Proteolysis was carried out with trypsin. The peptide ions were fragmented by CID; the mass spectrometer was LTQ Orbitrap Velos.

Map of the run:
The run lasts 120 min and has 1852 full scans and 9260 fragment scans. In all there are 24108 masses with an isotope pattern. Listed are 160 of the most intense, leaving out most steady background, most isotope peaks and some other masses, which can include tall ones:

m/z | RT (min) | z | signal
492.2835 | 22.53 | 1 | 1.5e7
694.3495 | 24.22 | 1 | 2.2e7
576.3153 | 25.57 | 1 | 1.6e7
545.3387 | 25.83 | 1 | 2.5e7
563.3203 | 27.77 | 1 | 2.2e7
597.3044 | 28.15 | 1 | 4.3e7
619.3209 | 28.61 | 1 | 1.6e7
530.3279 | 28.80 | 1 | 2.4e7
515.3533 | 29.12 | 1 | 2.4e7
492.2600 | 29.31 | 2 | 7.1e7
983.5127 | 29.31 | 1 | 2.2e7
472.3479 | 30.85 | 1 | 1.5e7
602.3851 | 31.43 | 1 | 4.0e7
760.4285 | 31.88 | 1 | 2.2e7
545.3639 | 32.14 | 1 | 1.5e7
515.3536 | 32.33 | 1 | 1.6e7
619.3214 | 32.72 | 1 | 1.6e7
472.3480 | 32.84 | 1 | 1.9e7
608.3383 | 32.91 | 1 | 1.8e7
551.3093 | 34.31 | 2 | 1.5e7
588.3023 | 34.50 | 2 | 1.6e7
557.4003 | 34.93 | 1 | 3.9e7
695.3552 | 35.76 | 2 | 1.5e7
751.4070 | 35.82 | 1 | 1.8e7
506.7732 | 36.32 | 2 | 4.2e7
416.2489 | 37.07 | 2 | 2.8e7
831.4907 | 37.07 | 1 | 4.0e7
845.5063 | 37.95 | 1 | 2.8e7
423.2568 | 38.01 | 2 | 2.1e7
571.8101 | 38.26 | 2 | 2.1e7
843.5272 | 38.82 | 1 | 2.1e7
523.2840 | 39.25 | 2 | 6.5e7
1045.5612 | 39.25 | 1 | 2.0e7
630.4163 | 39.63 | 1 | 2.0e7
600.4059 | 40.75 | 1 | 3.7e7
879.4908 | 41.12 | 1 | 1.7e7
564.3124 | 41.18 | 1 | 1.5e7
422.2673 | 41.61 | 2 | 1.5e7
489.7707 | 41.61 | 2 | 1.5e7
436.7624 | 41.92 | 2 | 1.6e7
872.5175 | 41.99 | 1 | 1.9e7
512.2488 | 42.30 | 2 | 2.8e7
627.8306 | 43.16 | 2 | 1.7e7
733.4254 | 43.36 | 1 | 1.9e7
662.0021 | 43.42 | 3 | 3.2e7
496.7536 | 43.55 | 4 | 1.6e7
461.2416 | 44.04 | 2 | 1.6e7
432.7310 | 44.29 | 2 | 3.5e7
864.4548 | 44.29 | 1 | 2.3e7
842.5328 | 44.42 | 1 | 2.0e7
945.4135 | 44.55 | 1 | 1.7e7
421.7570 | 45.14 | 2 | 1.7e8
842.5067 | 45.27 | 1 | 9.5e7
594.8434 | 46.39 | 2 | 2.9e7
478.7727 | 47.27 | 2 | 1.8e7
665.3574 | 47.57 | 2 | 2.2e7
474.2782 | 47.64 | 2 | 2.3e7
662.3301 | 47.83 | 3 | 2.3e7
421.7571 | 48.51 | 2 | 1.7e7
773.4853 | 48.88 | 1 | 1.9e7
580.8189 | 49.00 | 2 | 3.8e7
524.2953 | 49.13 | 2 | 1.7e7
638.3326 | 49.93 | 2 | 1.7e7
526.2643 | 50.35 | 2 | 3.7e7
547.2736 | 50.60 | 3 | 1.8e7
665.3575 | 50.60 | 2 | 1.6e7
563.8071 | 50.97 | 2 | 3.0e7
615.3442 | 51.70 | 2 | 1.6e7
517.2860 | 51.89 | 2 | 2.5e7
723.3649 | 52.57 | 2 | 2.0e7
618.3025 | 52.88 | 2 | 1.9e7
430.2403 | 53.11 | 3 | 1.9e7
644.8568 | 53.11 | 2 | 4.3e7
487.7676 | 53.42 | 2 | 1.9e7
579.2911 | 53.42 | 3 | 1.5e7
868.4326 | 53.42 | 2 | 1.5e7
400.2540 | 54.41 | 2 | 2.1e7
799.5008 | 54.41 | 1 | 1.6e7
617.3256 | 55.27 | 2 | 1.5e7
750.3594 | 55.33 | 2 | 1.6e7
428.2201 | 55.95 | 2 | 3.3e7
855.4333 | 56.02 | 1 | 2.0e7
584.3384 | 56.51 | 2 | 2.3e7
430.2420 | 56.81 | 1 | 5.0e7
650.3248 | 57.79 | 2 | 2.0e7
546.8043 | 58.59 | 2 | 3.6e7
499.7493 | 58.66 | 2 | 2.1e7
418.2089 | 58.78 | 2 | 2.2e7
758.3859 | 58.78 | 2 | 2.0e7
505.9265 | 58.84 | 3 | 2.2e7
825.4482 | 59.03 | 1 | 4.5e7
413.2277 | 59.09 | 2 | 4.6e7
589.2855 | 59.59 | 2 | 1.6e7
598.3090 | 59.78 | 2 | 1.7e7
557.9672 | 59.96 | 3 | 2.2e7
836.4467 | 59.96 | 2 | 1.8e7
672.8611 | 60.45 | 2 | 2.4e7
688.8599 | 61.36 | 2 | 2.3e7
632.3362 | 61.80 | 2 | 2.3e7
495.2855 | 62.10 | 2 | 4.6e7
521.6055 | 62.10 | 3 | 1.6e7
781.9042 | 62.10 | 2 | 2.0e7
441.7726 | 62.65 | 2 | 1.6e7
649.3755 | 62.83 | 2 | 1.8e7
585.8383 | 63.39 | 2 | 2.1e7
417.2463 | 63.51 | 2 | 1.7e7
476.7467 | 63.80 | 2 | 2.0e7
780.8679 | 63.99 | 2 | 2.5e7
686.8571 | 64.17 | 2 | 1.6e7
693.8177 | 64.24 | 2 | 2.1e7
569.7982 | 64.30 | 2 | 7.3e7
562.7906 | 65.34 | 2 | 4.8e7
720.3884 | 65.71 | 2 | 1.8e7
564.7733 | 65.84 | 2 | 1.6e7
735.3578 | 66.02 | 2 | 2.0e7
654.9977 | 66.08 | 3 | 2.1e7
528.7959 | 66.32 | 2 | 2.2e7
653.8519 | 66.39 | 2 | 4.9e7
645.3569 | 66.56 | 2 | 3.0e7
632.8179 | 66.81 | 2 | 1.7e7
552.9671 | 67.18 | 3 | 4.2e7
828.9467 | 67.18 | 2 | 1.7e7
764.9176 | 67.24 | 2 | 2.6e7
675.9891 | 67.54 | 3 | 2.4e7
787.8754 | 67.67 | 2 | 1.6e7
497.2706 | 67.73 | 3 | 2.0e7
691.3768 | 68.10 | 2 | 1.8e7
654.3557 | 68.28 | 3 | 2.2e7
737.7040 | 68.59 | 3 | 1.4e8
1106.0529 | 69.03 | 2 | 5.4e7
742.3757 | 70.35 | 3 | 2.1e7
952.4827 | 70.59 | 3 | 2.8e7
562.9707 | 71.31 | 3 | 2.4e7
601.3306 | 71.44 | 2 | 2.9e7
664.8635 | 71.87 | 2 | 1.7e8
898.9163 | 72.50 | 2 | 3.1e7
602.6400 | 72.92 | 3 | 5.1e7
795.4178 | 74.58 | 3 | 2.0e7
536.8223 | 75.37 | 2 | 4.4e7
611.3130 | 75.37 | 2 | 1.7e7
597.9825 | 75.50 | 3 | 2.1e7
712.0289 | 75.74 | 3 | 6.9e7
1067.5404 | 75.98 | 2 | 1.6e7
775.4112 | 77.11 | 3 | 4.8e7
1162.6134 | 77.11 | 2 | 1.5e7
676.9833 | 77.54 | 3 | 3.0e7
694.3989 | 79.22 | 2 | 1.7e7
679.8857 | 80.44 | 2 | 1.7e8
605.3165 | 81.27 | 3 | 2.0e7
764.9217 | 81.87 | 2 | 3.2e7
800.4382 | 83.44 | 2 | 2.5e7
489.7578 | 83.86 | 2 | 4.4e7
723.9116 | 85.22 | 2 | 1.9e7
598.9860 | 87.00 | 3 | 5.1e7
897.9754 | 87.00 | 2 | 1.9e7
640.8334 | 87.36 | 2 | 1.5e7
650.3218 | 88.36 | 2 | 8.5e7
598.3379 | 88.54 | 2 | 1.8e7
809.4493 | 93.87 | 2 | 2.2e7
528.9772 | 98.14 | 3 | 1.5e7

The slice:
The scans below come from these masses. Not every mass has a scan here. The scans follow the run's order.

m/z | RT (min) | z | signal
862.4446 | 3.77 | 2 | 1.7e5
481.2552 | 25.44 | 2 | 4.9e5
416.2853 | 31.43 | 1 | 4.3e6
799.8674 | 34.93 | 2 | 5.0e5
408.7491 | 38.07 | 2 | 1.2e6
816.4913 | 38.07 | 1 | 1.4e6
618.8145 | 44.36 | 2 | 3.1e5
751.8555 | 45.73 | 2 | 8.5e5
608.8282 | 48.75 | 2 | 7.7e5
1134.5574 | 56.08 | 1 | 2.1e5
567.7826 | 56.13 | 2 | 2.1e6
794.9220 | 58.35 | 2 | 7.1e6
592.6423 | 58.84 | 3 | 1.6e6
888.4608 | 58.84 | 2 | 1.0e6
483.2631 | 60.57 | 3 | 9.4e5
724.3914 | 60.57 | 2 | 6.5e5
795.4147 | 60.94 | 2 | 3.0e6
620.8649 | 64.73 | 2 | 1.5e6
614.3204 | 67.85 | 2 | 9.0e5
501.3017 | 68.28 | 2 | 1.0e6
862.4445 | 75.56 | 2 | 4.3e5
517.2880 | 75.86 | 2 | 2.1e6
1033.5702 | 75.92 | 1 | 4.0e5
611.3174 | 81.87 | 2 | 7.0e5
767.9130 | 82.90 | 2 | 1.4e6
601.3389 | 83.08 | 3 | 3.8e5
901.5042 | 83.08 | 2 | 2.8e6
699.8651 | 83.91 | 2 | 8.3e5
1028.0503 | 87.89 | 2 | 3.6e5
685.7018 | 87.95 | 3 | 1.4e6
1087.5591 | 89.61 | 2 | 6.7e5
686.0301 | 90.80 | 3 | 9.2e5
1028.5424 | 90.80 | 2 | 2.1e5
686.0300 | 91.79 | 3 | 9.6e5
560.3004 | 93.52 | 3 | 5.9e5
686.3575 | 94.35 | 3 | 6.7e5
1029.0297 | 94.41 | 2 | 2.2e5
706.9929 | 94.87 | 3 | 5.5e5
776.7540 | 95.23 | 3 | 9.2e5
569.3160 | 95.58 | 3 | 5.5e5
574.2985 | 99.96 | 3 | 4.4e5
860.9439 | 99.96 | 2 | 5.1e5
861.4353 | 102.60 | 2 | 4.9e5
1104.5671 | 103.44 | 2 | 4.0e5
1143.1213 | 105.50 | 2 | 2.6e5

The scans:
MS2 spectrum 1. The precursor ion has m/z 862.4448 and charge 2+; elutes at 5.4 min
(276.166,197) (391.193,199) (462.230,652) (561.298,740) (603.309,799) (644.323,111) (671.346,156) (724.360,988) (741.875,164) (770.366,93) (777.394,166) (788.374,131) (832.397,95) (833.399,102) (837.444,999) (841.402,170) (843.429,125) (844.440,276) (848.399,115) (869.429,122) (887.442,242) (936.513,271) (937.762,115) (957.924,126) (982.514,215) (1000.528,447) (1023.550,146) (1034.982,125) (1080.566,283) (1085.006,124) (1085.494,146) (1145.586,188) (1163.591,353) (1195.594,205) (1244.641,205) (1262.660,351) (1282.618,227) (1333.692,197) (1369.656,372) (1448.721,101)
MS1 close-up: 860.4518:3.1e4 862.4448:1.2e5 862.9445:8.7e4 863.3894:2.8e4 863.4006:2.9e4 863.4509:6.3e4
Annotation:
y2 +TR	276.166
y3 +D	391.193
y4 +A	462.230
y5 +V	561.298
y6 +Y	724.360
y7 +L	837.444
y8 +V	936.513
y9 +S	1023.550
y10 +G	1080.566
y11 +D	1195.594
y12 +S	1282.618
y13 +S	1369.656
y14++ +L	741.875
y15++ +A	777.394
b7	644.323
b9 +GS	788.374
b10 +V	887.442
b11 +L	1000.528
b12 +Y	1163.591
b13 +V	1262.660
b14 +A	1333.692
b15 +D	1448.721
b9-H2O	770.366
b10-H2O	869.429
b11-H2O	982.514
b12-H2O	1145.586
b13-H2O	1244.641
Assignment: GIALSSDGSVLYVADTR
Posterior probability: 99%
Not ruled out: none

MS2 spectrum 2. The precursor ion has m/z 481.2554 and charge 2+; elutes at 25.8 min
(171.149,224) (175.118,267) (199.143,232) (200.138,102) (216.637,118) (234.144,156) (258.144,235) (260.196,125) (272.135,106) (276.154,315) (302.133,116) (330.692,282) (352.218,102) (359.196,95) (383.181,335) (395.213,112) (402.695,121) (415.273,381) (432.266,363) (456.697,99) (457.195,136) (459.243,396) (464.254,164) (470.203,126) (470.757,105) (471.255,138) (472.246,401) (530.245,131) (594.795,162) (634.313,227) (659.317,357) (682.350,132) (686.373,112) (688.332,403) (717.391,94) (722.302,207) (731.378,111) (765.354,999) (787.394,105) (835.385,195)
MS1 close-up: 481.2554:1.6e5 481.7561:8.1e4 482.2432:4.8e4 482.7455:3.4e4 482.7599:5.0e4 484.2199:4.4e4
Annotation:
y1 +R	175.118
y3 +TR	432.266
y5++ +ID	330.692
y6++ +E	395.213
b3 +TAE	302.133
b5 +ID	530.245
b7 +TR	787.394
p-H2O++	472.246
Assignment: TAEIDTRR
Posterior probability: 45%
Not ruled out: none of these, probability 55%

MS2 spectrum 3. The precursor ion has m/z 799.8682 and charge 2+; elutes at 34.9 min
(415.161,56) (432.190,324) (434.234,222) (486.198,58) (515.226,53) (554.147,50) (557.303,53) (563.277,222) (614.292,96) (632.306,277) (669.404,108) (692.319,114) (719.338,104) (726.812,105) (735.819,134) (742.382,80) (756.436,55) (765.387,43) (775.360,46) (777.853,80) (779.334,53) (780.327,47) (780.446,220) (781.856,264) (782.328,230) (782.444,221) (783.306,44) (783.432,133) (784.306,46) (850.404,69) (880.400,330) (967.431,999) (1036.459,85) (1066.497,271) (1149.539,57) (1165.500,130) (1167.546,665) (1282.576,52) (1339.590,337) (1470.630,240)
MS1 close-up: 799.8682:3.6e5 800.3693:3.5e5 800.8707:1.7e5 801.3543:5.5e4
Annotation:
y4	434.234
y5 +Q[Deamidated]	563.277
y6 +E	692.319
y8 +ST	880.400
y9 +S	967.431
y10 +V	1066.497
y11 +T	1167.546
y12 +N[Deamidated]	1282.576
y13 +G	1339.590
y14 +M	1470.630
y14++	735.819
b4	432.190
b6 +TV	632.306
b7 +S	719.338
b10 +STE	1036.459
b11 +Q[Deamidated]	1165.500
y7-H2O	775.360
y11-H2O	1149.539
y14-H2O++	726.812
b4-NH3	415.161
b5-H2O	515.226
b6-H2O	614.292
Assignment: KMGN[Deamidated]TVSSTEQ[Deamidated]TASR
Posterior probability: 99%
Not ruled out: none

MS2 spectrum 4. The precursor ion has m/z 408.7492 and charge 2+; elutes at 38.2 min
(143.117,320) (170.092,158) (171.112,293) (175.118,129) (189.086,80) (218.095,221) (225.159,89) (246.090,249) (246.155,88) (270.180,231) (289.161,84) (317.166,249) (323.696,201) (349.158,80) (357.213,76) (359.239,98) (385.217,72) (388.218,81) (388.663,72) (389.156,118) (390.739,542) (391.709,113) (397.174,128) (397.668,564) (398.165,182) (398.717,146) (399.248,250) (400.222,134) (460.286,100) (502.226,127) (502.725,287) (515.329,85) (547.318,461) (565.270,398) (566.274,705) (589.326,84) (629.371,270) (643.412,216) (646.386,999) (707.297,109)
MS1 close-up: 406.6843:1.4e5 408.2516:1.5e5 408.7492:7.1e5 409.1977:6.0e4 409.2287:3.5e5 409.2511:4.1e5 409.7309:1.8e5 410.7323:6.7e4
Annotation:
y1 +R	175.118
y2 +A	246.155
y3 +L	359.239
y4 +T	460.286
y5 +S	547.318
y6 +V	646.386
y6++	323.696
b2 +AV	171.112
b3 +V	270.180
b4 +S	357.213
a2	143.117
Assignment: AVVSTLAR
Posterior probability: 99%
Not ruled out: none

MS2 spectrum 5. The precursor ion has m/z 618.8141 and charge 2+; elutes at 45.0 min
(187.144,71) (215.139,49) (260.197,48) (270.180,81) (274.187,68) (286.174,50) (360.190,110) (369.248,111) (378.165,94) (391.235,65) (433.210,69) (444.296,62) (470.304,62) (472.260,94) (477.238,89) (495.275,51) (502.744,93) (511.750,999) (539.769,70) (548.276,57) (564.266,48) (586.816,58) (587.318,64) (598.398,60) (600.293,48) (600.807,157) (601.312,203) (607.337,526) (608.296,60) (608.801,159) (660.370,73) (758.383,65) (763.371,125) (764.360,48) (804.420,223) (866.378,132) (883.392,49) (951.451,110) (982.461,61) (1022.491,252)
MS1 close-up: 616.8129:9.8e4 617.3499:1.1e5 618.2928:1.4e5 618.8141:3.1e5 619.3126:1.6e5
Annotation:
y2 +VR	274.187
y4 +GL	444.296
y6 +TD	660.370
y8 +GS	804.420
y9 +M[Oxidation]	951.451
y10 +A	1022.491
y10++	511.750
b2 +TI	215.139
b3 +A	286.174
b4 +M[Oxidation]	433.210
y10-H2O++	502.744
a2	187.144
p-CH4SO++	586.816
int GLV	270.180
p-CH4SO++ isotope	587.318
Assignment: TIAM[Oxidation]GSTDGLVR
Posterior probability: 99%
Not ruled out: none

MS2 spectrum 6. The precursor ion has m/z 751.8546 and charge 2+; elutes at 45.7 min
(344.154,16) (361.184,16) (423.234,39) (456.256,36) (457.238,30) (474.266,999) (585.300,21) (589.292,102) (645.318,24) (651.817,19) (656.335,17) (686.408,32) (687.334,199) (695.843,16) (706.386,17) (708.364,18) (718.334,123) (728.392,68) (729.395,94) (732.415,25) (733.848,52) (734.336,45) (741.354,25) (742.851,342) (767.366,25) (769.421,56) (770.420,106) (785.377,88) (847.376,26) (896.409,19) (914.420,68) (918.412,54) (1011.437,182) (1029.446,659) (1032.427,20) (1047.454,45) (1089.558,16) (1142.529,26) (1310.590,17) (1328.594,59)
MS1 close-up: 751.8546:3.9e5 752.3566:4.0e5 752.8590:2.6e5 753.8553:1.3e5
Annotation:
y3 +GER	361.184
y4 +L	474.266
y5 +D	589.292
y6 +E	718.334
y7 +E	847.376
y8 +A	918.412
y9 +Q[Deamidated]	1047.454
y11++ +VR	651.817
y12++ +A	687.334
b4	456.256
b5 +Q[Deamidated]	585.300
b6 +A	656.335
b7 +E	785.377
b8 +E	914.420
b9 +D	1029.446
b10 +L	1142.529
b12 +GE	1328.594
y3-NH3	344.154
y4-NH3	457.238
b7-H2O	767.366
b8-H2O	896.409
b9-H2O	1011.437
b12-H2O	1310.590
p-H2O++	742.851
Assignment: EAVRQ[Deamidated]AEEDLGER
Posterior probability: 99%
Not ruled out: none

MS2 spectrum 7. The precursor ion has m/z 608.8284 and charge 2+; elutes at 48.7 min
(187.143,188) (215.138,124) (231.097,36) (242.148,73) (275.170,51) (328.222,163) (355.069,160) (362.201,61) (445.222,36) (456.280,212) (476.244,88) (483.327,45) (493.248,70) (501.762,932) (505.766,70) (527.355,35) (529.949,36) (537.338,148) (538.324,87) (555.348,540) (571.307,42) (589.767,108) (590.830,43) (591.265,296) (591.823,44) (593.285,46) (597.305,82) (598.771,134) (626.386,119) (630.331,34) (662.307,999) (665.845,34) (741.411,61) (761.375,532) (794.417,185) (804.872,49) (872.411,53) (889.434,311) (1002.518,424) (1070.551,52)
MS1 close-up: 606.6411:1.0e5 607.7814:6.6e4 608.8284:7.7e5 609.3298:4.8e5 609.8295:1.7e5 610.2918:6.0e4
Annotation:
y3 +GAK	275.170
y4 +S	362.201
y5 +N	476.244
y6 +D	591.265
y7 +A	662.307
y8 +V	761.375
y9 +Q	889.434
y9++	445.222
y10 +L	1002.518
y10++	501.762
b2 +TI	215.138
b3 +L	328.222
b4 +Q	456.280
b5 +V	555.348
b6 +A	626.386
b7 +D	741.411
b11	1070.551
y9-NH3	872.411
y10-NH3++	493.248
b5-H2O	537.338
b5-NH3	538.324
a2	187.143
a5	527.355
int LQ	242.148
Assignment: TILQVADNSGAK
Posterior probability: 99%
Not ruled out: none

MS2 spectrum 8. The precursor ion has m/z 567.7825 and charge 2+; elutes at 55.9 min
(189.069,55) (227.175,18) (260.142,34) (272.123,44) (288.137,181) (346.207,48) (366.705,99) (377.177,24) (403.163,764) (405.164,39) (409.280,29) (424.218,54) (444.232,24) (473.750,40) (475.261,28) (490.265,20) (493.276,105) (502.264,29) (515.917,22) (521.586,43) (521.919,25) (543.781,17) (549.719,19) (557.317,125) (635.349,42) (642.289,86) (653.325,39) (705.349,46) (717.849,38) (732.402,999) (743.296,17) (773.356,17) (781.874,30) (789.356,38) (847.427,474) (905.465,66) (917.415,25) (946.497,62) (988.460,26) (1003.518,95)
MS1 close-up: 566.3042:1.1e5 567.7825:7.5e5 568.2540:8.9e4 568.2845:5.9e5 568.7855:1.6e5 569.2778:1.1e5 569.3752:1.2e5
Annotation:
y3 +QAK	346.207
y4 +F	493.276
y6 +AA	635.349
y7 +P	732.402
y7++	366.705
y8 +D	847.427
y8++	424.218
y9 +V	946.497
y9++	473.750
y10 +G	1003.518
y10++	502.264
b2 +MG	189.069
b3 +V	288.137
b4 +D	403.163
b7 +PAA	642.289
b8 +F	789.356
b9 +Q	917.415
b10 +A	988.460
y4-H2O	475.261
a3	260.142
int GVD	272.123
Assignment: MGVDPAAFQAK
Posterior probability: 99%
Not ruled out: none

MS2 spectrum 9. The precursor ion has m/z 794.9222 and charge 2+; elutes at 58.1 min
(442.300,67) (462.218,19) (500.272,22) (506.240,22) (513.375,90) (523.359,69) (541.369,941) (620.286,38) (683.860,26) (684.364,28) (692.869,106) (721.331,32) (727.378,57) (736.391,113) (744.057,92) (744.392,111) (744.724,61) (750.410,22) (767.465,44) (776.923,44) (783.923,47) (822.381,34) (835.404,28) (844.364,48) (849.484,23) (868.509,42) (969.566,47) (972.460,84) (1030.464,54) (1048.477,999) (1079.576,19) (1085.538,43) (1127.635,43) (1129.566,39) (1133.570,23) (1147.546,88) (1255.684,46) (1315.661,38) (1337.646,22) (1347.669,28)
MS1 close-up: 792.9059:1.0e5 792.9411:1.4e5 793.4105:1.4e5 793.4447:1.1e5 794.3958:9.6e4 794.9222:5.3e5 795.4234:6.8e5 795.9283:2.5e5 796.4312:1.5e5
Annotation:
y4	462.218
y6 +SA	620.286
y7 +T	721.331
y8 +T	822.381
y10 +PE	1048.477
y11 +V	1147.546
y13 +SI	1347.669
b4	442.300
b5 +V	541.369
b7 +PE	767.465
b8 +T	868.509
b9 +T	969.566
b11 +SA	1127.635
b12 +Q	1255.684
b13++ +E	692.869
b14++ +S	736.391
y10-H2O	1030.464
b5-H2O	523.359
b13-H2O++	683.860
b14-H2O++	727.378
a5	513.375
b13-H2O++ isotope	684.364
Assignment: KISIVPETTSAQESV
Posterior probability: 99%
Not ruled out: none

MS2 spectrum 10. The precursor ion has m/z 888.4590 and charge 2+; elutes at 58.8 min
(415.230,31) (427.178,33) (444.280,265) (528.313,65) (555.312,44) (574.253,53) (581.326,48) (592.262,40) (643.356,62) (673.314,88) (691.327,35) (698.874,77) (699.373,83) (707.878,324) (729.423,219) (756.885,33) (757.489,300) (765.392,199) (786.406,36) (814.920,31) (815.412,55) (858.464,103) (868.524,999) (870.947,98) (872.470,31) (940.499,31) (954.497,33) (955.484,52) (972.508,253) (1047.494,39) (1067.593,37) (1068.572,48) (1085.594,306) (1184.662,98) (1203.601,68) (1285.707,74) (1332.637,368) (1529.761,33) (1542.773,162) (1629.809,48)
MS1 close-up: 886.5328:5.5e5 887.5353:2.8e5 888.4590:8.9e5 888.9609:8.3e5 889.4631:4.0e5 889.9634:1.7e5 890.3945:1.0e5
Annotation:
y4	444.280
y6 +RE	729.423
y7 +E	858.464
y8 +N	972.508
y9 +L	1085.594
y10 +V	1184.662
y11 +T	1285.707
y11++	643.356
y12++ +E	707.878
y13++ +D	765.392
y14++ +V	814.920
b5	592.262
b6 +V	691.327
b9 +LNE	1047.494
b10 +R	1203.601
b11 +E	1332.637
b13 +PL	1542.773
b14 +S	1629.809
b14++	815.412
y5-H2O	555.312
y8-H2O	954.497
y8-NH3	955.484
y9-NH3	1068.572
y12-H2O++	698.874
y13-NH3++	756.885
b5-H2O	574.253
b6-H2O	673.314
b7-H2O	786.406
y12-H2O++ isotope	699.373
Assignment: FVDETVLNEREPLSK
Posterior probability: 99%
Not ruled out: none

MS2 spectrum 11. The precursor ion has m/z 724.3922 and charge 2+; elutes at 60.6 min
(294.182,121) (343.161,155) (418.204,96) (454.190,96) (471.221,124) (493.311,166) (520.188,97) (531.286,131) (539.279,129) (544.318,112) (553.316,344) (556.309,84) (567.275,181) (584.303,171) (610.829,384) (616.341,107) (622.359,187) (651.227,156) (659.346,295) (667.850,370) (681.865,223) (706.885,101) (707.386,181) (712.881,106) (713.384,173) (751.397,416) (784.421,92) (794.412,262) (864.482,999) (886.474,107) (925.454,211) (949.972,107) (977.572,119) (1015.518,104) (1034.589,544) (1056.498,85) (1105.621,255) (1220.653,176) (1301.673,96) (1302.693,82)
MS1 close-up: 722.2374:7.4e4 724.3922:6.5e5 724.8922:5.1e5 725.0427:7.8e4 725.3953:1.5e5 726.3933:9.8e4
Annotation:
y2 +FK	294.182
y4 +AK	493.311
y5 +E	622.359
y6 +E	751.397
y7 +I	864.482
y8 +I	977.572
y9 +G	1034.589
y10 +A	1105.621
y10++	553.316
y11 +D	1220.653
y11++	610.829
y12++ +N	667.850
b3 +IND	343.161
b5 +AG	471.221
b6 +I	584.303
b12	1301.673
b5-NH3	454.190
b6-NH3	567.275
a6	556.309
Assignment: INDAGIIEEAKFK
Posterior probability: 99%
Not ruled out: none

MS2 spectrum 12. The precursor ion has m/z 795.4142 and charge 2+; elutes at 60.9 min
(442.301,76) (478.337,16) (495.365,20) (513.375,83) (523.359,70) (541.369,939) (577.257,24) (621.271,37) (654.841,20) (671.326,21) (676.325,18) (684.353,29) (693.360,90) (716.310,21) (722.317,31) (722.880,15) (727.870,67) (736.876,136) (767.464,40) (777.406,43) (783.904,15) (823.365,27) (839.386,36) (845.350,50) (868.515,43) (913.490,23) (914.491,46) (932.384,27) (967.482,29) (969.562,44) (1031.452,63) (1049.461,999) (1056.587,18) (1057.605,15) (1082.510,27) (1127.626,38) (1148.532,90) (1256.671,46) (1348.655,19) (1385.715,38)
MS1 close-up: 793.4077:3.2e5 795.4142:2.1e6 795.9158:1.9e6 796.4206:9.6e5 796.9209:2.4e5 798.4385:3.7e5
Relative to scan 9, the neutral mass is about 0.98 Da heavier. The peaks in common include that scan's b4, b5, b7, b8, b9 and b11. Moved by the same mass, divided by the ion's charge: scan 9's b12 to 1256.671, b13++ to 693.360, b14++ to 736.876, y6 to 621.271, y7 to 722.317.
Annotation:
y6	621.271
y7 +T	722.317
y8 +T	823.365
y10 +PE	1049.461
y11 +V	1148.532
y13 +SI	1348.655
b4	442.301
b5 +V	541.369
b7 +PE	767.464
b8 +T	868.515
b9 +T	969.562
b10 +S	1056.587
b11 +A	1127.626
b12 +Q[Deamidated]	1256.671
b13 +E	1385.715
b13++	693.360
b14++ +S	736.876
y10-H2O	1031.452
b5-H2O	523.359
b13-H2O++	684.353
b14-H2O++	727.870
a5	513.375
Assignment: KISIVPETTSAQ[Deamidated]ESV
Posterior probability: 99%
Not ruled out: none

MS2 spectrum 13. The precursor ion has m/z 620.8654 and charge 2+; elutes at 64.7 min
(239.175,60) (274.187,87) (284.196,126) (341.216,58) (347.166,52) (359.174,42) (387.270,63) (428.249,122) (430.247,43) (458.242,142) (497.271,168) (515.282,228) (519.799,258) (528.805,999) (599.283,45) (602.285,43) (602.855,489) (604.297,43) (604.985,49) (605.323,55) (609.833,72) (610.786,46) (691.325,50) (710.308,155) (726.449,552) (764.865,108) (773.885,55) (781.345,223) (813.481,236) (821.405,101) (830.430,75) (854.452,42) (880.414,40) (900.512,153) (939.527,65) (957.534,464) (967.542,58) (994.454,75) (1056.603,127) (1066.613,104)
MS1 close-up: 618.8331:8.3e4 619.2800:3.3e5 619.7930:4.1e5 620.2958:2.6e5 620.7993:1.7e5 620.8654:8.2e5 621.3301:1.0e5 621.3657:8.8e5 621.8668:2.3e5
Annotation:
y2 +VR	274.187
y3 +L	387.270
y6 +PEL	726.449
y7 +S	813.481
y8 +S	900.512
y9 +G	957.534
y10 +V	1056.603
y10++	528.805
b3 +ALV	284.196
b4 +G	341.216
b5 +S	428.249
b6 +S	515.282
b9 +PEL	854.452
b10 +L	967.542
b11 +V	1066.613
y9-H2O	939.527
y10-H2O++	519.799
b6-H2O	497.271
Assignment: ALVGSSPELLVR
Posterior probability: 99%
Not ruled out: none

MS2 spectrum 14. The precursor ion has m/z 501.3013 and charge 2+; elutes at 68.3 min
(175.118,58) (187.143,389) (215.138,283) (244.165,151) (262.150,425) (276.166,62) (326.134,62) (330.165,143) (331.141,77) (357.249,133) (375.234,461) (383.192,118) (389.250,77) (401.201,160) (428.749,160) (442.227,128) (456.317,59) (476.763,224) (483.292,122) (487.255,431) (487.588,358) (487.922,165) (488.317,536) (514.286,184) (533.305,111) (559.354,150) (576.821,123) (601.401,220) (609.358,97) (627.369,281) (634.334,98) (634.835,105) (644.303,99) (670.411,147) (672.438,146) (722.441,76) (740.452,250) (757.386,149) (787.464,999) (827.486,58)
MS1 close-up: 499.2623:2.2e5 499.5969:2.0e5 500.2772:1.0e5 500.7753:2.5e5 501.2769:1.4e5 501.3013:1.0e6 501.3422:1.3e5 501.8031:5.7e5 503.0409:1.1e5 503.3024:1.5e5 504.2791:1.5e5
Annotation:
y1 +R	175.118
y2 +S	262.150
y3 +L	375.234
y4 +I	488.317
y5 +L	601.401
y6 +A	672.438
y7 +D	787.464
b2 +TL	215.138
b3 +D	330.165
b4 +A	401.201
b5 +L	514.286
b6 +I	627.369
b7 +L	740.452
b8 +S	827.486
b4-H2O	383.192
b6-H2O	609.358
b7-H2O	722.441
a2	187.143
Assignment: TLDALILSR
Posterior probability: 99%
Not ruled out: none

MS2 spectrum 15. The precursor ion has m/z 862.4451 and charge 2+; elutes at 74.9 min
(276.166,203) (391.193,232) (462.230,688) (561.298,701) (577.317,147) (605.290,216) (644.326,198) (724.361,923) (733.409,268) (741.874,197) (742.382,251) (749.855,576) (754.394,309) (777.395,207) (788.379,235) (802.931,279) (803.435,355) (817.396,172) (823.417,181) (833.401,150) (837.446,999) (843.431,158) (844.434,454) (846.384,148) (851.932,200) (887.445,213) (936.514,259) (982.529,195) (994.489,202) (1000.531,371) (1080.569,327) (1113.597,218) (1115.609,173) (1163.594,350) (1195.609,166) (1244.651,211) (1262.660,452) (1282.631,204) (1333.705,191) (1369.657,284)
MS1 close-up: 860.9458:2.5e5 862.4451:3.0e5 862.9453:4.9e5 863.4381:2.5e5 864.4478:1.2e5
The same precursor as scan 1, but 69 min later. The peaks in common include that scan's y6, y7, y8, y10, y12, y13, y14++ and y15++.
Annotation:
y2 +TR	276.166
y3 +D	391.193
y4 +A	462.230
y5 +V	561.298
y6 +Y	724.361
y7 +L	837.446
y8 +V	936.514
y10 +GS	1080.569
y12 +SD	1282.631
y13 +S	1369.657
y14++ +L	741.874
y15++ +A	777.395
b7	644.326
b9 +GS	788.379
b10 +V	887.445
b11 +L	1000.531
b12 +Y	1163.594
b13 +V	1262.660
b14 +A	1333.705
b13-H2O	1244.651
y14++ isotope	742.382
Assignment: GIALSSDGSVLYVADTR
Posterior probability: 99%
Not ruled out: none

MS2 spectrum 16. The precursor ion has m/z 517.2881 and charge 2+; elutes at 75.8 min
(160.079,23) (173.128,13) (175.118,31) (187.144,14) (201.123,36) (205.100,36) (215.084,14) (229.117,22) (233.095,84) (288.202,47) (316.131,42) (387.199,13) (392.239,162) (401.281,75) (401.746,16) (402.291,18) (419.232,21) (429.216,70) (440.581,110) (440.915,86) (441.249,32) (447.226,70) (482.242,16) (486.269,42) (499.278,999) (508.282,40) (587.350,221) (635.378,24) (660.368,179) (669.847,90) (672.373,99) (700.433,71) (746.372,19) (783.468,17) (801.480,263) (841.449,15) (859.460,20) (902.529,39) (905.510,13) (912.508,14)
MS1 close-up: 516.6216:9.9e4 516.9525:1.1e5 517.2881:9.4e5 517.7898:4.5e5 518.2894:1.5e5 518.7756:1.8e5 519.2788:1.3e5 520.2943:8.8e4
Annotation:
y1 +R	175.118
y2 +I	288.202
y5 +ADL	587.350
y6 +I	700.433
y7 +T	801.480
y8 +T	902.529
b2 +MT	233.095
b4 +TI	447.226
b7 +ADL	746.372
b8 +I	859.460
y7-H2O	783.468
y7-H2O++	392.239
b2-H2O	215.084
b3-H2O	316.131
b4-H2O	429.216
b8-H2O	841.449
a2	205.100
a4	419.232
p-H2O++	508.282
int DL-CO	201.123
int DL	229.117
Assignment: MTTIADLIR
Posterior probability: 99%
Not ruled out: none

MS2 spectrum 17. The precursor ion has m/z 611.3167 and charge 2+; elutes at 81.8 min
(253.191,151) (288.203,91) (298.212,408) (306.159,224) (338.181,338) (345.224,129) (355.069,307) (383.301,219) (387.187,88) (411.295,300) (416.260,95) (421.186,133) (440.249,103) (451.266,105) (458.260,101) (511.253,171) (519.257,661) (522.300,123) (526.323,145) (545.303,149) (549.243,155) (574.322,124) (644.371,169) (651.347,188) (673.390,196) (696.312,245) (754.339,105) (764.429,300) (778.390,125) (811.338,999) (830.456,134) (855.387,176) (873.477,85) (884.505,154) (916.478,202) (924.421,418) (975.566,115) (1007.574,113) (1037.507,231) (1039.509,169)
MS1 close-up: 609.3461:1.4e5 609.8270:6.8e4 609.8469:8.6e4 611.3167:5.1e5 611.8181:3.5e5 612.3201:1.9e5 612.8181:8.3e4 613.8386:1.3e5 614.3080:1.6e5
Annotation:
y2 +MR	306.159
y3 +D	421.186
y4 +Q	549.243
y5 +F	696.312
y6 +D	811.338
y7 +I	924.421
y8 +L	1037.507
y8++	519.257
b3 +LAL	298.212
b4 +I	411.295
b5 +D	526.323
b6 +F	673.390
b8 +QD	916.478
a4	383.301
Assignment: LALIDFQDMR
Posterior probability: 99%
Not ruled out: none

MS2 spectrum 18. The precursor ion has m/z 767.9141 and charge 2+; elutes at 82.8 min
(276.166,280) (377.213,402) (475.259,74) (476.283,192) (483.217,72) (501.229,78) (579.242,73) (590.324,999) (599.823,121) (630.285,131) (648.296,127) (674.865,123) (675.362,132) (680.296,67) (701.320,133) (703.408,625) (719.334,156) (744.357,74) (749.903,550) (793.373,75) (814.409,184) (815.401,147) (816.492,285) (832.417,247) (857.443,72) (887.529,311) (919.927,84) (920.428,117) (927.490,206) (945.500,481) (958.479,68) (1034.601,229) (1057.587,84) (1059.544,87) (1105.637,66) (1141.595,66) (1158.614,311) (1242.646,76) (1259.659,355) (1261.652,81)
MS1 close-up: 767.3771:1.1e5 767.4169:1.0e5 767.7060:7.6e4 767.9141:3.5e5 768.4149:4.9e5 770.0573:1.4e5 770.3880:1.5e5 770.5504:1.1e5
Annotation:
y2 +TR	276.166
y3 +T	377.213
y4 +V	476.283
y5 +N	590.324
y6 +L	703.408
y7 +L	816.492
y8 +A	887.529
y9 +F	1034.601
y10 +A	1105.637
y12++ +NE	674.865
b5	501.229
b6 +F	648.296
b7 +A	719.334
b8 +L	832.417
b9 +L	945.500
b10 +N	1059.544
b11 +V	1158.614
b12 +T	1259.659
b5-H2O	483.217
b6-H2O	630.285
b7-H2O	701.320
b8-H2O	814.409
b9-H2O	927.490
b11-NH3	1141.595
y12++ isotope	675.362
Assignment: SVNEAFALLNVTTR
Posterior probability: 99%
Not ruled out: none

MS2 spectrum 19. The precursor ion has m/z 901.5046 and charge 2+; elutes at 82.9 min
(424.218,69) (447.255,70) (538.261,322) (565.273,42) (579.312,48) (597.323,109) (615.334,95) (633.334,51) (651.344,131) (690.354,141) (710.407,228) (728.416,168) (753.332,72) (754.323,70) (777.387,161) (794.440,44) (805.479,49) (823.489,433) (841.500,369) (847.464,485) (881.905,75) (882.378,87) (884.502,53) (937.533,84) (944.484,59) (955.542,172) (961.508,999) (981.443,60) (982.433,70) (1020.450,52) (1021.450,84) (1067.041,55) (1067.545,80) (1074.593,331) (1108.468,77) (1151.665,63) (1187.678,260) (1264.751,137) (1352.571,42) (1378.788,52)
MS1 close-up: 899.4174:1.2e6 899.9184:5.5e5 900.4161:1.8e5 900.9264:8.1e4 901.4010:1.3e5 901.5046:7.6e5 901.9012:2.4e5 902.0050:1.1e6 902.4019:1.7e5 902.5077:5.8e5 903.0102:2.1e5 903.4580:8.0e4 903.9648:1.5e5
Annotation:
y3 +NYK	424.218
y4 +N	538.261
y5 +I	651.344
y7 +PV	847.464
y8 +N	961.508
y9 +I	1074.593
y10 +L	1187.678
y14++	794.440
b6	615.334
b7 +L	728.416
b8 +I	841.500
b9 +N	955.542
b11 +PV	1151.665
b12 +I	1264.751
b13 +N	1378.788
y8-NH3	944.484
b6-H2O	597.323
b7-H2O	710.407
b8-H2O	823.489
b9-H2O	937.533
Assignment: TIAESILINPVINNYK
Posterior probability: 99%
Not ruled out: none

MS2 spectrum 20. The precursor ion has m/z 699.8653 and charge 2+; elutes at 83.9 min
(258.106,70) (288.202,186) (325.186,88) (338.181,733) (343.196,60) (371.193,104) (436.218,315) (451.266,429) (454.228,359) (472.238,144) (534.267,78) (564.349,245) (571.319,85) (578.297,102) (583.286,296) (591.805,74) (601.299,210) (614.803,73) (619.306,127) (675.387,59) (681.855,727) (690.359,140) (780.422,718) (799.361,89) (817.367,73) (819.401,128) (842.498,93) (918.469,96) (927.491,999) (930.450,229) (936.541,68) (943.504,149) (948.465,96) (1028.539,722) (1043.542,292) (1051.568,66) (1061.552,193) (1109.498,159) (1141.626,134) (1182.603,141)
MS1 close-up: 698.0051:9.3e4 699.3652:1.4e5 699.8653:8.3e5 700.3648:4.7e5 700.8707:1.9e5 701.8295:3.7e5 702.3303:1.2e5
Annotation:
y2 +YR	338.181
y3 +I	451.266
y4 +L	564.349
y6 +SE	780.422
y7 +F	927.491
y8 +T	1028.539
y9 +L	1141.626
y9++	571.319
b3 +EGA	258.106
b4 +L	371.193
b5 +T	472.238
b6 +F	619.306
b9 +SEL	948.465
b10 +I	1061.552
y5-H2O	675.387
b5-H2O	454.228
b6-H2O	601.299
b8-H2O	817.367
b9-H2O	930.450
b10-H2O	1043.542
a4	343.196
Assignment: EGALTFSELIYR
Posterior probability: 99%
Not ruled out: none

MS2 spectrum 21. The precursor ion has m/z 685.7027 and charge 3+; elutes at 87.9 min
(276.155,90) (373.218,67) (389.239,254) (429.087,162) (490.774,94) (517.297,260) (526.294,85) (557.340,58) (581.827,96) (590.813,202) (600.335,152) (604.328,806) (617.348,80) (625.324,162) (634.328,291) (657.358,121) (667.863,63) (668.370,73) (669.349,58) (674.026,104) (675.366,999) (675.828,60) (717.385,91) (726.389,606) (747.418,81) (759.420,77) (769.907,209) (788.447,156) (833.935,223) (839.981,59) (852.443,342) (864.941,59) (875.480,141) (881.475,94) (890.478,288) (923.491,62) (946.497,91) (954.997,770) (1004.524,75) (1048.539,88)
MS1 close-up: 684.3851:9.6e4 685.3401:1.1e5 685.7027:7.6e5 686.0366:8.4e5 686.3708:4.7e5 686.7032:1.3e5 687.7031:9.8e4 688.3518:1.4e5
Annotation:
y2 +EK	276.155
y3 +L	389.239
y4 +Q	517.297
y5 +S	604.328
y6 +A	675.366
y7 +I	788.447
y8 +S	875.480
y9 +E	1004.524
b8	881.475
b9++ +V	490.774
b10++ +A	526.294
b11++ +E	590.813
b12++ +S	634.328
b14++ +IA	726.389
b15++ +S	769.907
b16++ +Q	833.935
b17++ +L	890.478
b18++ +E	954.997
y6-H2O	657.358
b12-H2O++	625.324
b14-H2O++	717.385
Assignment: KPEVDAQLVAESIASQLEK
Posterior probability: 98%
Not ruled out: none

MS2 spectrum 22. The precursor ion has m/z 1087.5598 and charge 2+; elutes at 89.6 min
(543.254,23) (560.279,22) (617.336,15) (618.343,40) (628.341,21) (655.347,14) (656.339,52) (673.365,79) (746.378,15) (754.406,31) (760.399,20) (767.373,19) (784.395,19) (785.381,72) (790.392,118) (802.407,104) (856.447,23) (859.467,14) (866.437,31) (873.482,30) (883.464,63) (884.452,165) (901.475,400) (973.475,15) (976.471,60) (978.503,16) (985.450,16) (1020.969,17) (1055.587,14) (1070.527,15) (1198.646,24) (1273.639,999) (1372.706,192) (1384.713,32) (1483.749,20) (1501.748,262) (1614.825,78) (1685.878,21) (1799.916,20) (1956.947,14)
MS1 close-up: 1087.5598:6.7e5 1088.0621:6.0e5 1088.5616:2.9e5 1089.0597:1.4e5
Annotation:
y6	618.343
y8 +GD	790.392
y9 +W	976.471
y12 +PVT	1273.639
y13 +V	1372.706
y14 +E	1501.748
y15 +I	1614.825
y16 +A	1685.878
y17 +N	1799.916
y19++ +GV	978.503
b6	560.279
b7 +I	673.365
b8 +E	802.407
b9 +V	901.475
b12 +PVT	1198.646
b13 +W	1384.713
b19	1956.947
y14-H2O	1483.749
b6-NH3	543.254
b7-NH3	656.339
b8-H2O	784.395
b8-NH3	785.381
b9-H2O	883.464
b9-NH3	884.452
a9	873.482
Assignment: AFGVNAIEVPVTWGDSVDVAK
Posterior probability: 99%
Not ruled out: none

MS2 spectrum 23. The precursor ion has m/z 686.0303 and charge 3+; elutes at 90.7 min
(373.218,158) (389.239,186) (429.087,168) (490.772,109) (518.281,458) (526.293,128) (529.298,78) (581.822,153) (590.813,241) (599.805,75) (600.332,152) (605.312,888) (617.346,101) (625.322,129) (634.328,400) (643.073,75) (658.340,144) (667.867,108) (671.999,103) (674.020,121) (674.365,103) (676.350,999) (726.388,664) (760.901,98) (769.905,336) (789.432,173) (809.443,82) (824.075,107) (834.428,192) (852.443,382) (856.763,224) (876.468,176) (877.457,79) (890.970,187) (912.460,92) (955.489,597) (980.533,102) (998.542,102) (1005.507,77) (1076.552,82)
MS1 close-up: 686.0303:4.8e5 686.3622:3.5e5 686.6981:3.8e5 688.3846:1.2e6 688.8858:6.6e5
Against scan 21, this peptide measures about 0.98 Da heavier. Recurring here: scan 21's b9++, b10++, b11++, b12++, b14++, b15++ and y3. Shifted by that mass, divided by the ion's charge: scan 21's b16++ to 834.428, b17++ to 890.970, b18++ to 955.489, y4 to 518.281, y5 to 605.312.
Annotation:
y3 +LEK	389.239
y4 +Q[Deamidated]	518.281
y5 +S	605.312
y6 +A	676.350
y7 +I	789.432
y8 +S	876.468
y9 +E	1005.507
y10 +A	1076.552
b9	980.533
b9++	490.772
b10++ +A	526.293
b11++ +E	590.813
b12++ +S	634.328
b14++ +IA	726.388
b15++ +S	769.905
b16++ +Q[Deamidated]	834.428
b17++ +L	890.970
b18++ +E	955.489
y6-H2O	658.340
b12-H2O++	625.322
b15-H2O++	760.901
Assignment: KPEVDAQLVAESIASQ[Deamidated]LEK
Posterior probability: 98%
Not ruled out: none

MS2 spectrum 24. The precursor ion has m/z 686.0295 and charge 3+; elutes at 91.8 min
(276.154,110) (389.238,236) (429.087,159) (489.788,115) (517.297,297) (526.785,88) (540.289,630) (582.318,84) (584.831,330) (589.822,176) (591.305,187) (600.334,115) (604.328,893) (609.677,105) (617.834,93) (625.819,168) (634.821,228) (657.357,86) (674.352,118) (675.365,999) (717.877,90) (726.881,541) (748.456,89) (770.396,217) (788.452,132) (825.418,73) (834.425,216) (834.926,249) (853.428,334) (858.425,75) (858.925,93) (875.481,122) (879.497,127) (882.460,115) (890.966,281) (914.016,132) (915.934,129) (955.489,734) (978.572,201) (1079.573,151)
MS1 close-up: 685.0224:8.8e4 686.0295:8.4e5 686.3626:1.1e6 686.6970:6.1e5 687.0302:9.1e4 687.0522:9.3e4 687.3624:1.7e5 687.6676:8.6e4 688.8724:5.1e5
The same precursor as scan 23. A modification may sit on another residue here, which would move the fragments between the two sites. Recurring here: that scan's b16++, b17++, b18++ and y3.
Annotation:
y2 +EK	276.154
y3 +L	389.238
y4 +Q	517.297
y5 +S	604.328
y6 +A	675.365
y7 +I	788.452
y8 +S	875.481
b8	882.460
b10++ +VA	526.785
b11++ +E	591.305
b12++ +S	634.821
b14++ +IA	726.881
b15++ +S	770.396
b16++ +Q	834.425
b17++ +L	890.966
b18++ +E	955.489
y6-H2O	657.357
b12-H2O++	625.819
b14-H2O++	717.877
b16-H2O++	825.418
b16++ isotope	834.926
Assignment: KPEVDAQ[Deamidated]LVAESIASQLEK
Posterior probability: 90%
Not ruled out: none

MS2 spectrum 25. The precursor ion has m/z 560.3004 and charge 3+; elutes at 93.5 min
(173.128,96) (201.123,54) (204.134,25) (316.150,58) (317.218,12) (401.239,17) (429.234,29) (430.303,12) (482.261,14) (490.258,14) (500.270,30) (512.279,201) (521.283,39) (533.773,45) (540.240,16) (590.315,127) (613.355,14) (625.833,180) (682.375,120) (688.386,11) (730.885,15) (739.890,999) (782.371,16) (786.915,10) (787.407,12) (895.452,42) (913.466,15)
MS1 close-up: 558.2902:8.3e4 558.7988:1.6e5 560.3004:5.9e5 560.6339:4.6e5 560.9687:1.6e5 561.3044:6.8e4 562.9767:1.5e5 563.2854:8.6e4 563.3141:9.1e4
Annotation:
y2 +GK	204.134
y8++	490.258
y9++ +S	533.773
y10++ +L	590.315
y11++ +A	625.833
y12++ +L	682.375
y13++ +D	739.890
b2 +SL	201.123
b3 +D	316.150
b4 +L	429.234
b5 +A	500.270
b6 +L	613.355
y13-H2O++	730.885
b5-H2O	482.261
a2	173.128
a4	401.239
Assignment: SLDLALSQ[Deamidated]IEKQ[Deamidated]FGK
Posterior probability: 90%
Not ruled out: none

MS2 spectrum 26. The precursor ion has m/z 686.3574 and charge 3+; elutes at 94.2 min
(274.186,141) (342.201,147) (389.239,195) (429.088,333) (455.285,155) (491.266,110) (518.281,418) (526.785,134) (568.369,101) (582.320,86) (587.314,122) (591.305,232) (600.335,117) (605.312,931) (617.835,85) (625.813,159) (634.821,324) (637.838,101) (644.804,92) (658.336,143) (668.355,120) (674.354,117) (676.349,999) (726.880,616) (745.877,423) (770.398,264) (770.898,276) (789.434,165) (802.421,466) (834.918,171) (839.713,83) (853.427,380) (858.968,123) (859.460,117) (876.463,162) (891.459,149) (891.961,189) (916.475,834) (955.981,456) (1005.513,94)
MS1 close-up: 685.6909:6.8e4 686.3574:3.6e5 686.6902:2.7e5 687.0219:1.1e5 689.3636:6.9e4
Against scan 23, this peptide measures about 0.98 Da heavier. Shared peaks include scan 23's y3, y4, y5, y6, y7, y8 and y9. Moved by the same mass, divided by the ion's charge: scan 23's b9++ to 491.266, b10++ to 526.785, b11++ to 591.305, b12++ to 634.821, b14++ to 726.880.
Annotation:
y3 +LEK	389.239
y4 +Q[Deamidated]	518.281
y5 +S	605.312
y6 +A	676.349
y7 +I	789.434
y8 +S	876.463
y9 +E	1005.513
b9++	491.266
b10++ +A	526.785
b11++ +E	591.305
b12++ +S	634.821
b14++ +IA	726.880
b15++ +S	770.398
b16++ +Q[Deamidated]	834.918
b17++ +L	891.459
b18++ +E	955.981
y6-H2O	658.336
b12-H2O++	625.813
int Q[Deamidated]LV	342.201
b15++ isotope	770.898
b17++ isotope	891.961
Assignment: KPEVDAQ[Deamidated]LVAESIASQ[Deamidated]LEK
Posterior probability: 85%
Not ruled out: none of these, probability 15%

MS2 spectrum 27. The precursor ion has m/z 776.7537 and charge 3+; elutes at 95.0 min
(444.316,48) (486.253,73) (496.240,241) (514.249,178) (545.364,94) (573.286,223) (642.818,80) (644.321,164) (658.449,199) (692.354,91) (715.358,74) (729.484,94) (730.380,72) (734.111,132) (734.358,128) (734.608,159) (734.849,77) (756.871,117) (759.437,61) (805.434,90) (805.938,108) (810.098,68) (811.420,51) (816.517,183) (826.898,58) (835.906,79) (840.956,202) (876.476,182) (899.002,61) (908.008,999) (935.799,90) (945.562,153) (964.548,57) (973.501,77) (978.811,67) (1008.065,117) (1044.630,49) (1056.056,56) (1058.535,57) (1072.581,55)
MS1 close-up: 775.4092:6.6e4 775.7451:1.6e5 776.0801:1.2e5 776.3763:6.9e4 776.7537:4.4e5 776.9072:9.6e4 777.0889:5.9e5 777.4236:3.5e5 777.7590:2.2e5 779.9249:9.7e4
Annotation:
y4	444.316
y5 +T	545.364
y6 +I	658.449
y7 +A	729.484
y8 +S	816.517
y9 +E	945.562
y10 +V	1044.630
y17++	908.008
y18++ +L	964.548
y19++ +S	1008.065
y20++ +E	1072.581
b5	514.249
b8 +PTV	811.420
b12++	642.818
b13++ +V	692.354
b14++ +E	756.871
b16++ +SA	835.906
b20++	1056.056
y17-H2O++	899.002
b5-H2O	496.240
b16-H2O++	826.898
a5	486.253
Assignment: SPESLPTVSKEEVESAITLLAK
Posterior probability: 99%
Not ruled out: none

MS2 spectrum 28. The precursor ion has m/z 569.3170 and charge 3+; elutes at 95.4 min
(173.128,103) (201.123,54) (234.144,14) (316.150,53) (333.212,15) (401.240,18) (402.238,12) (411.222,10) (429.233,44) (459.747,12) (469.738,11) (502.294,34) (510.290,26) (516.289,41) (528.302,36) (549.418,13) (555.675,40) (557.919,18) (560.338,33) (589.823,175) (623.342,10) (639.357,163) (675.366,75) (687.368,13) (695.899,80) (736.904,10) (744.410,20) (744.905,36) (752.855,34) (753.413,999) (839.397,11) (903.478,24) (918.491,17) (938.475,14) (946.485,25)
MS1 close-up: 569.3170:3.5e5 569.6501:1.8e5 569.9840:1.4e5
Annotation: no ion series assigned
Assignment: unassigned

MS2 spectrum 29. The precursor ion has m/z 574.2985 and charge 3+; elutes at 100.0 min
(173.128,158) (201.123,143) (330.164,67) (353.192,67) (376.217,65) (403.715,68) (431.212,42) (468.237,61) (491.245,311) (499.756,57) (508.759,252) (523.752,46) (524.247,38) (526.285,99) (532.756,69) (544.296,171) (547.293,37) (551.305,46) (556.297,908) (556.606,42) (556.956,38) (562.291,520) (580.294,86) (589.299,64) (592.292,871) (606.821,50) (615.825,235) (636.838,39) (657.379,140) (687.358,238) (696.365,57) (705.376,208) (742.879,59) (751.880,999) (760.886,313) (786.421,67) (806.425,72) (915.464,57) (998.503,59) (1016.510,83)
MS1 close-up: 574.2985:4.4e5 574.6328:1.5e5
Annotation:
y3 +TQK	376.217
y4 +D	491.245
y5 +T	592.292
y6 +L	705.376
y6++	353.192
y7 +T	806.425
y7++	403.715
y8++ +E	468.237
y9++ +E	532.756
y10++ +L	589.299
y12++ +TI	696.365
y13++ +E	760.886
b2 +SL	201.123
b3 +E	330.164
b4 +T	431.212
b5 +I	544.296
b6 +L	657.379
b7 +E	786.421
b8 +E	915.464
b9 +T	1016.510
y6-H2O	687.358
y9-H2O++	523.752
y9-NH3++	524.247
y10-H2O++	580.294
y11-H2O++	636.838
y13-H2O++	751.880
b5-H2O	526.285
b9-H2O	998.503
a2	173.128
Assignment: SLETILEETLTDTQK
Posterior probability: 99%
Not ruled out: none

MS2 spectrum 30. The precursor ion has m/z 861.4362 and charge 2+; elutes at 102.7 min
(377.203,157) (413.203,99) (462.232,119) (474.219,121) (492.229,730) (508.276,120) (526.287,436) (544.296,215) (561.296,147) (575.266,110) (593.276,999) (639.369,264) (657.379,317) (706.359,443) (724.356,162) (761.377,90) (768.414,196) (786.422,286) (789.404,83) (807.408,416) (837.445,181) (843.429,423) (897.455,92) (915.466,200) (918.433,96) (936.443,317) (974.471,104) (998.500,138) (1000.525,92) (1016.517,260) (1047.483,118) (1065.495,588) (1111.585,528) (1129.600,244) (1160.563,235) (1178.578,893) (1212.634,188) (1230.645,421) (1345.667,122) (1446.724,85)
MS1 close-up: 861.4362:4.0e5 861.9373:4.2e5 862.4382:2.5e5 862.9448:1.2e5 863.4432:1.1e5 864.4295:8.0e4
Against scan 29, this peptide measures about 0.98 Da heavier. Shared peaks include scan 29's b5, b6, b7, b8 and b9. Moved by the same mass: that scan's y3 to 377.203, y4 to 492.229, y5 to 593.276, y6 to 706.359, y7 to 807.408.
Annotation:
y3 +TQ[Deamidated]K	377.203
y4 +D	492.229
y5 +T	593.276
y6 +L	706.359
y7 +T	807.408
y8 +E	936.443
y9 +E	1065.495
y10 +L	1178.578
y13++ +ETI	761.377
b5	544.296
b6 +L	657.379
b7 +E	786.422
b8 +E	915.466
b9 +T	1016.517
b10 +L	1129.600
b11 +T	1230.645
b12 +D	1345.667
b13 +T	1446.724
y4-H2O	474.219
y5-H2O	575.266
y7-H2O	789.404
y8-H2O	918.433
y9-H2O	1047.483
y10-H2O	1160.563
b4-H2O	413.203
b5-H2O	526.287
b6-H2O	639.369
b7-H2O	768.414
b8-H2O	897.455
b9-H2O	998.500
b10-H2O	1111.585
b11-H2O	1212.634
Assignment: SLETILEETLTDTQ[Deamidated]K
Posterior probability: 95%
Not ruled out: none

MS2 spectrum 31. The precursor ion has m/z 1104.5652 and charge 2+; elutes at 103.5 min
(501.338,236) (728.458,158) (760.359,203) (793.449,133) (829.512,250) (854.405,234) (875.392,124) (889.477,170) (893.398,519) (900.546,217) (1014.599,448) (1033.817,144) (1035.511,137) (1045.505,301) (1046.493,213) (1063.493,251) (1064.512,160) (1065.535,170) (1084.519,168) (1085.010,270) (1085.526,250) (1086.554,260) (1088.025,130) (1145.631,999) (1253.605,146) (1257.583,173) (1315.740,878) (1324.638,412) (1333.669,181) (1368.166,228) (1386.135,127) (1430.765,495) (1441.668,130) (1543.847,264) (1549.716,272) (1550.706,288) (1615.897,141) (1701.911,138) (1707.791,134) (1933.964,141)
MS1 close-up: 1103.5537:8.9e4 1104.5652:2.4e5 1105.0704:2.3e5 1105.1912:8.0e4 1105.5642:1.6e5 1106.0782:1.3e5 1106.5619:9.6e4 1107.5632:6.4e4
Annotation:
y5	501.338
y7 +NI	728.458
y8 +T	829.512
y9 +A	900.546
y10 +N	1014.599
y11 +M	1145.631
y13 +GI	1315.740
y14 +D	1430.765
y15 +L	1543.847
y17 +SA	1701.911
b9	893.398
b11 +GI	1063.493
b17	1707.791
b19 +LI	1933.964
b8-H2O	760.359
b9-H2O	875.392
a11	1035.511
Assignment: YGTGQSALDGIMNATNILIAGK
Posterior probability: 99%
Not ruled out: none

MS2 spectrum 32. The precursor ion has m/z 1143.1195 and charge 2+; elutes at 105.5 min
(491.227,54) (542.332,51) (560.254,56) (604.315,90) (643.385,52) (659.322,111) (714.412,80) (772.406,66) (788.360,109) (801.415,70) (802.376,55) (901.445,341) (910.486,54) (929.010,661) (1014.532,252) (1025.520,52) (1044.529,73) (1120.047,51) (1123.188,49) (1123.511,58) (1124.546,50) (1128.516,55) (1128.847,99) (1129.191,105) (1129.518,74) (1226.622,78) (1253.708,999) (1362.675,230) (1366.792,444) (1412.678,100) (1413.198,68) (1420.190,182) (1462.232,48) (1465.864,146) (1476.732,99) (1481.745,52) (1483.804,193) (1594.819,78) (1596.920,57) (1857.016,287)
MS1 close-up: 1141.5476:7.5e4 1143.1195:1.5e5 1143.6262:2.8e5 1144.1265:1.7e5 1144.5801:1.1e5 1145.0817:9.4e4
Annotation:
y5	542.332
y7 +AT	714.412
y12	1253.708
y13 +L	1366.792
y14 +V	1465.864
y17 +PYM	1857.016
y17++	929.010
b7-H2O	802.376
b8-H2O	901.445
b9-H2O	1014.532
int PYMVL	604.315
Assignment: ELSVPYMVLPESLLATGQLPK
Posterior probability: 90%
Not ruled out: none

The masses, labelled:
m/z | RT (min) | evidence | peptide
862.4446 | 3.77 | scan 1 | GIALSSDGSVLYVADTR
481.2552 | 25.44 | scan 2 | TAEIDTRR (only a guess)
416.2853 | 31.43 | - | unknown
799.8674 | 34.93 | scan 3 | KMGN[Deamidated]TVSSTEQ[Deamidated]TASR
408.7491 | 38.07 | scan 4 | AVVSTLAR
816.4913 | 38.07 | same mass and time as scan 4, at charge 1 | AVVSTLAR
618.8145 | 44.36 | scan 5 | TIAM[Oxidation]GSTDGLVR
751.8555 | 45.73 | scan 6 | EAVRQ[Deamidated]AEEDLGER
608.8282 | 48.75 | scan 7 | TILQVADNSGAK
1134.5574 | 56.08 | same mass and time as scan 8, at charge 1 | MGVDPAAFQAK
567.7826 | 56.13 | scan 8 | MGVDPAAFQAK
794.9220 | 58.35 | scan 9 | KISIVPETTSAQESV
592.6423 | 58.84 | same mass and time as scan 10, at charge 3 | FVDETVLNEREPLSK
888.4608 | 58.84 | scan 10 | FVDETVLNEREPLSK
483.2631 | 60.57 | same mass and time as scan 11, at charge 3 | INDAGIIEEAKFK
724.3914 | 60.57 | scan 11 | INDAGIIEEAKFK
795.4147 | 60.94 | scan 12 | KISIVPETTSAQ[Deamidated]ESV
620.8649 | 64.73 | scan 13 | ALVGSSPELLVR
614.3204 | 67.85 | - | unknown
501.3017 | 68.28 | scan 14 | TLDALILSR
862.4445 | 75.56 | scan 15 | GIALSSDGSVLYVADTR
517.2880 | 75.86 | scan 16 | MTTIADLIR
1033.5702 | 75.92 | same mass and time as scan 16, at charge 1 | MTTIADLIR
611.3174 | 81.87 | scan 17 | LALIDFQDMR
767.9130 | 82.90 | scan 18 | SVNEAFALLNVTTR
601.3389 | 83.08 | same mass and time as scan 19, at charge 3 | TIAESILINPVINNYK
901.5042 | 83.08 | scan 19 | TIAESILINPVINNYK
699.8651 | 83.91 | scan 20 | EGALTFSELIYR
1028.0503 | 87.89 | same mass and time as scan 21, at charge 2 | KPEVDAQLVAESIASQLEK
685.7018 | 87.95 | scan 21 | KPEVDAQLVAESIASQLEK
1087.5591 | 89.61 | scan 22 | AFGVNAIEVPVTWGDSVDVAK
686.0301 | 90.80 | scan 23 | KPEVDAQLVAESIASQ[Deamidated]LEK
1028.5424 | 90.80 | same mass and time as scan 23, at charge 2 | KPEVDAQLVAESIASQ[Deamidated]LEK
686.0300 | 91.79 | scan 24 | KPEVDAQ[Deamidated]LVAESIASQLEK
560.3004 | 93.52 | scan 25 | SLDLALSQ[Deamidated]IEKQ[Deamidated]FGK
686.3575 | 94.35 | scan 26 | KPEVDAQ[Deamidated]LVAESIASQ[Deamidated]LEK
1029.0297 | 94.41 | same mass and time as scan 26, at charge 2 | KPEVDAQ[Deamidated]LVAESIASQ[Deamidated]LEK
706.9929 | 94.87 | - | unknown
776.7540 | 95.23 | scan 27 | SPESLPTVSKEEVESAITLLAK
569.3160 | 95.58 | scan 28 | unknown
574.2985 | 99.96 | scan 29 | SLETILEETLTDTQK
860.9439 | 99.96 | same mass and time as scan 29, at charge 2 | SLETILEETLTDTQK
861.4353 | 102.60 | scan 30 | SLETILEETLTDTQ[Deamidated]K
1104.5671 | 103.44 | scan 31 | YGTGQSALDGIMNATNILIAGK
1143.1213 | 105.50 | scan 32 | ELSVPYMVLPESLLATGQLPK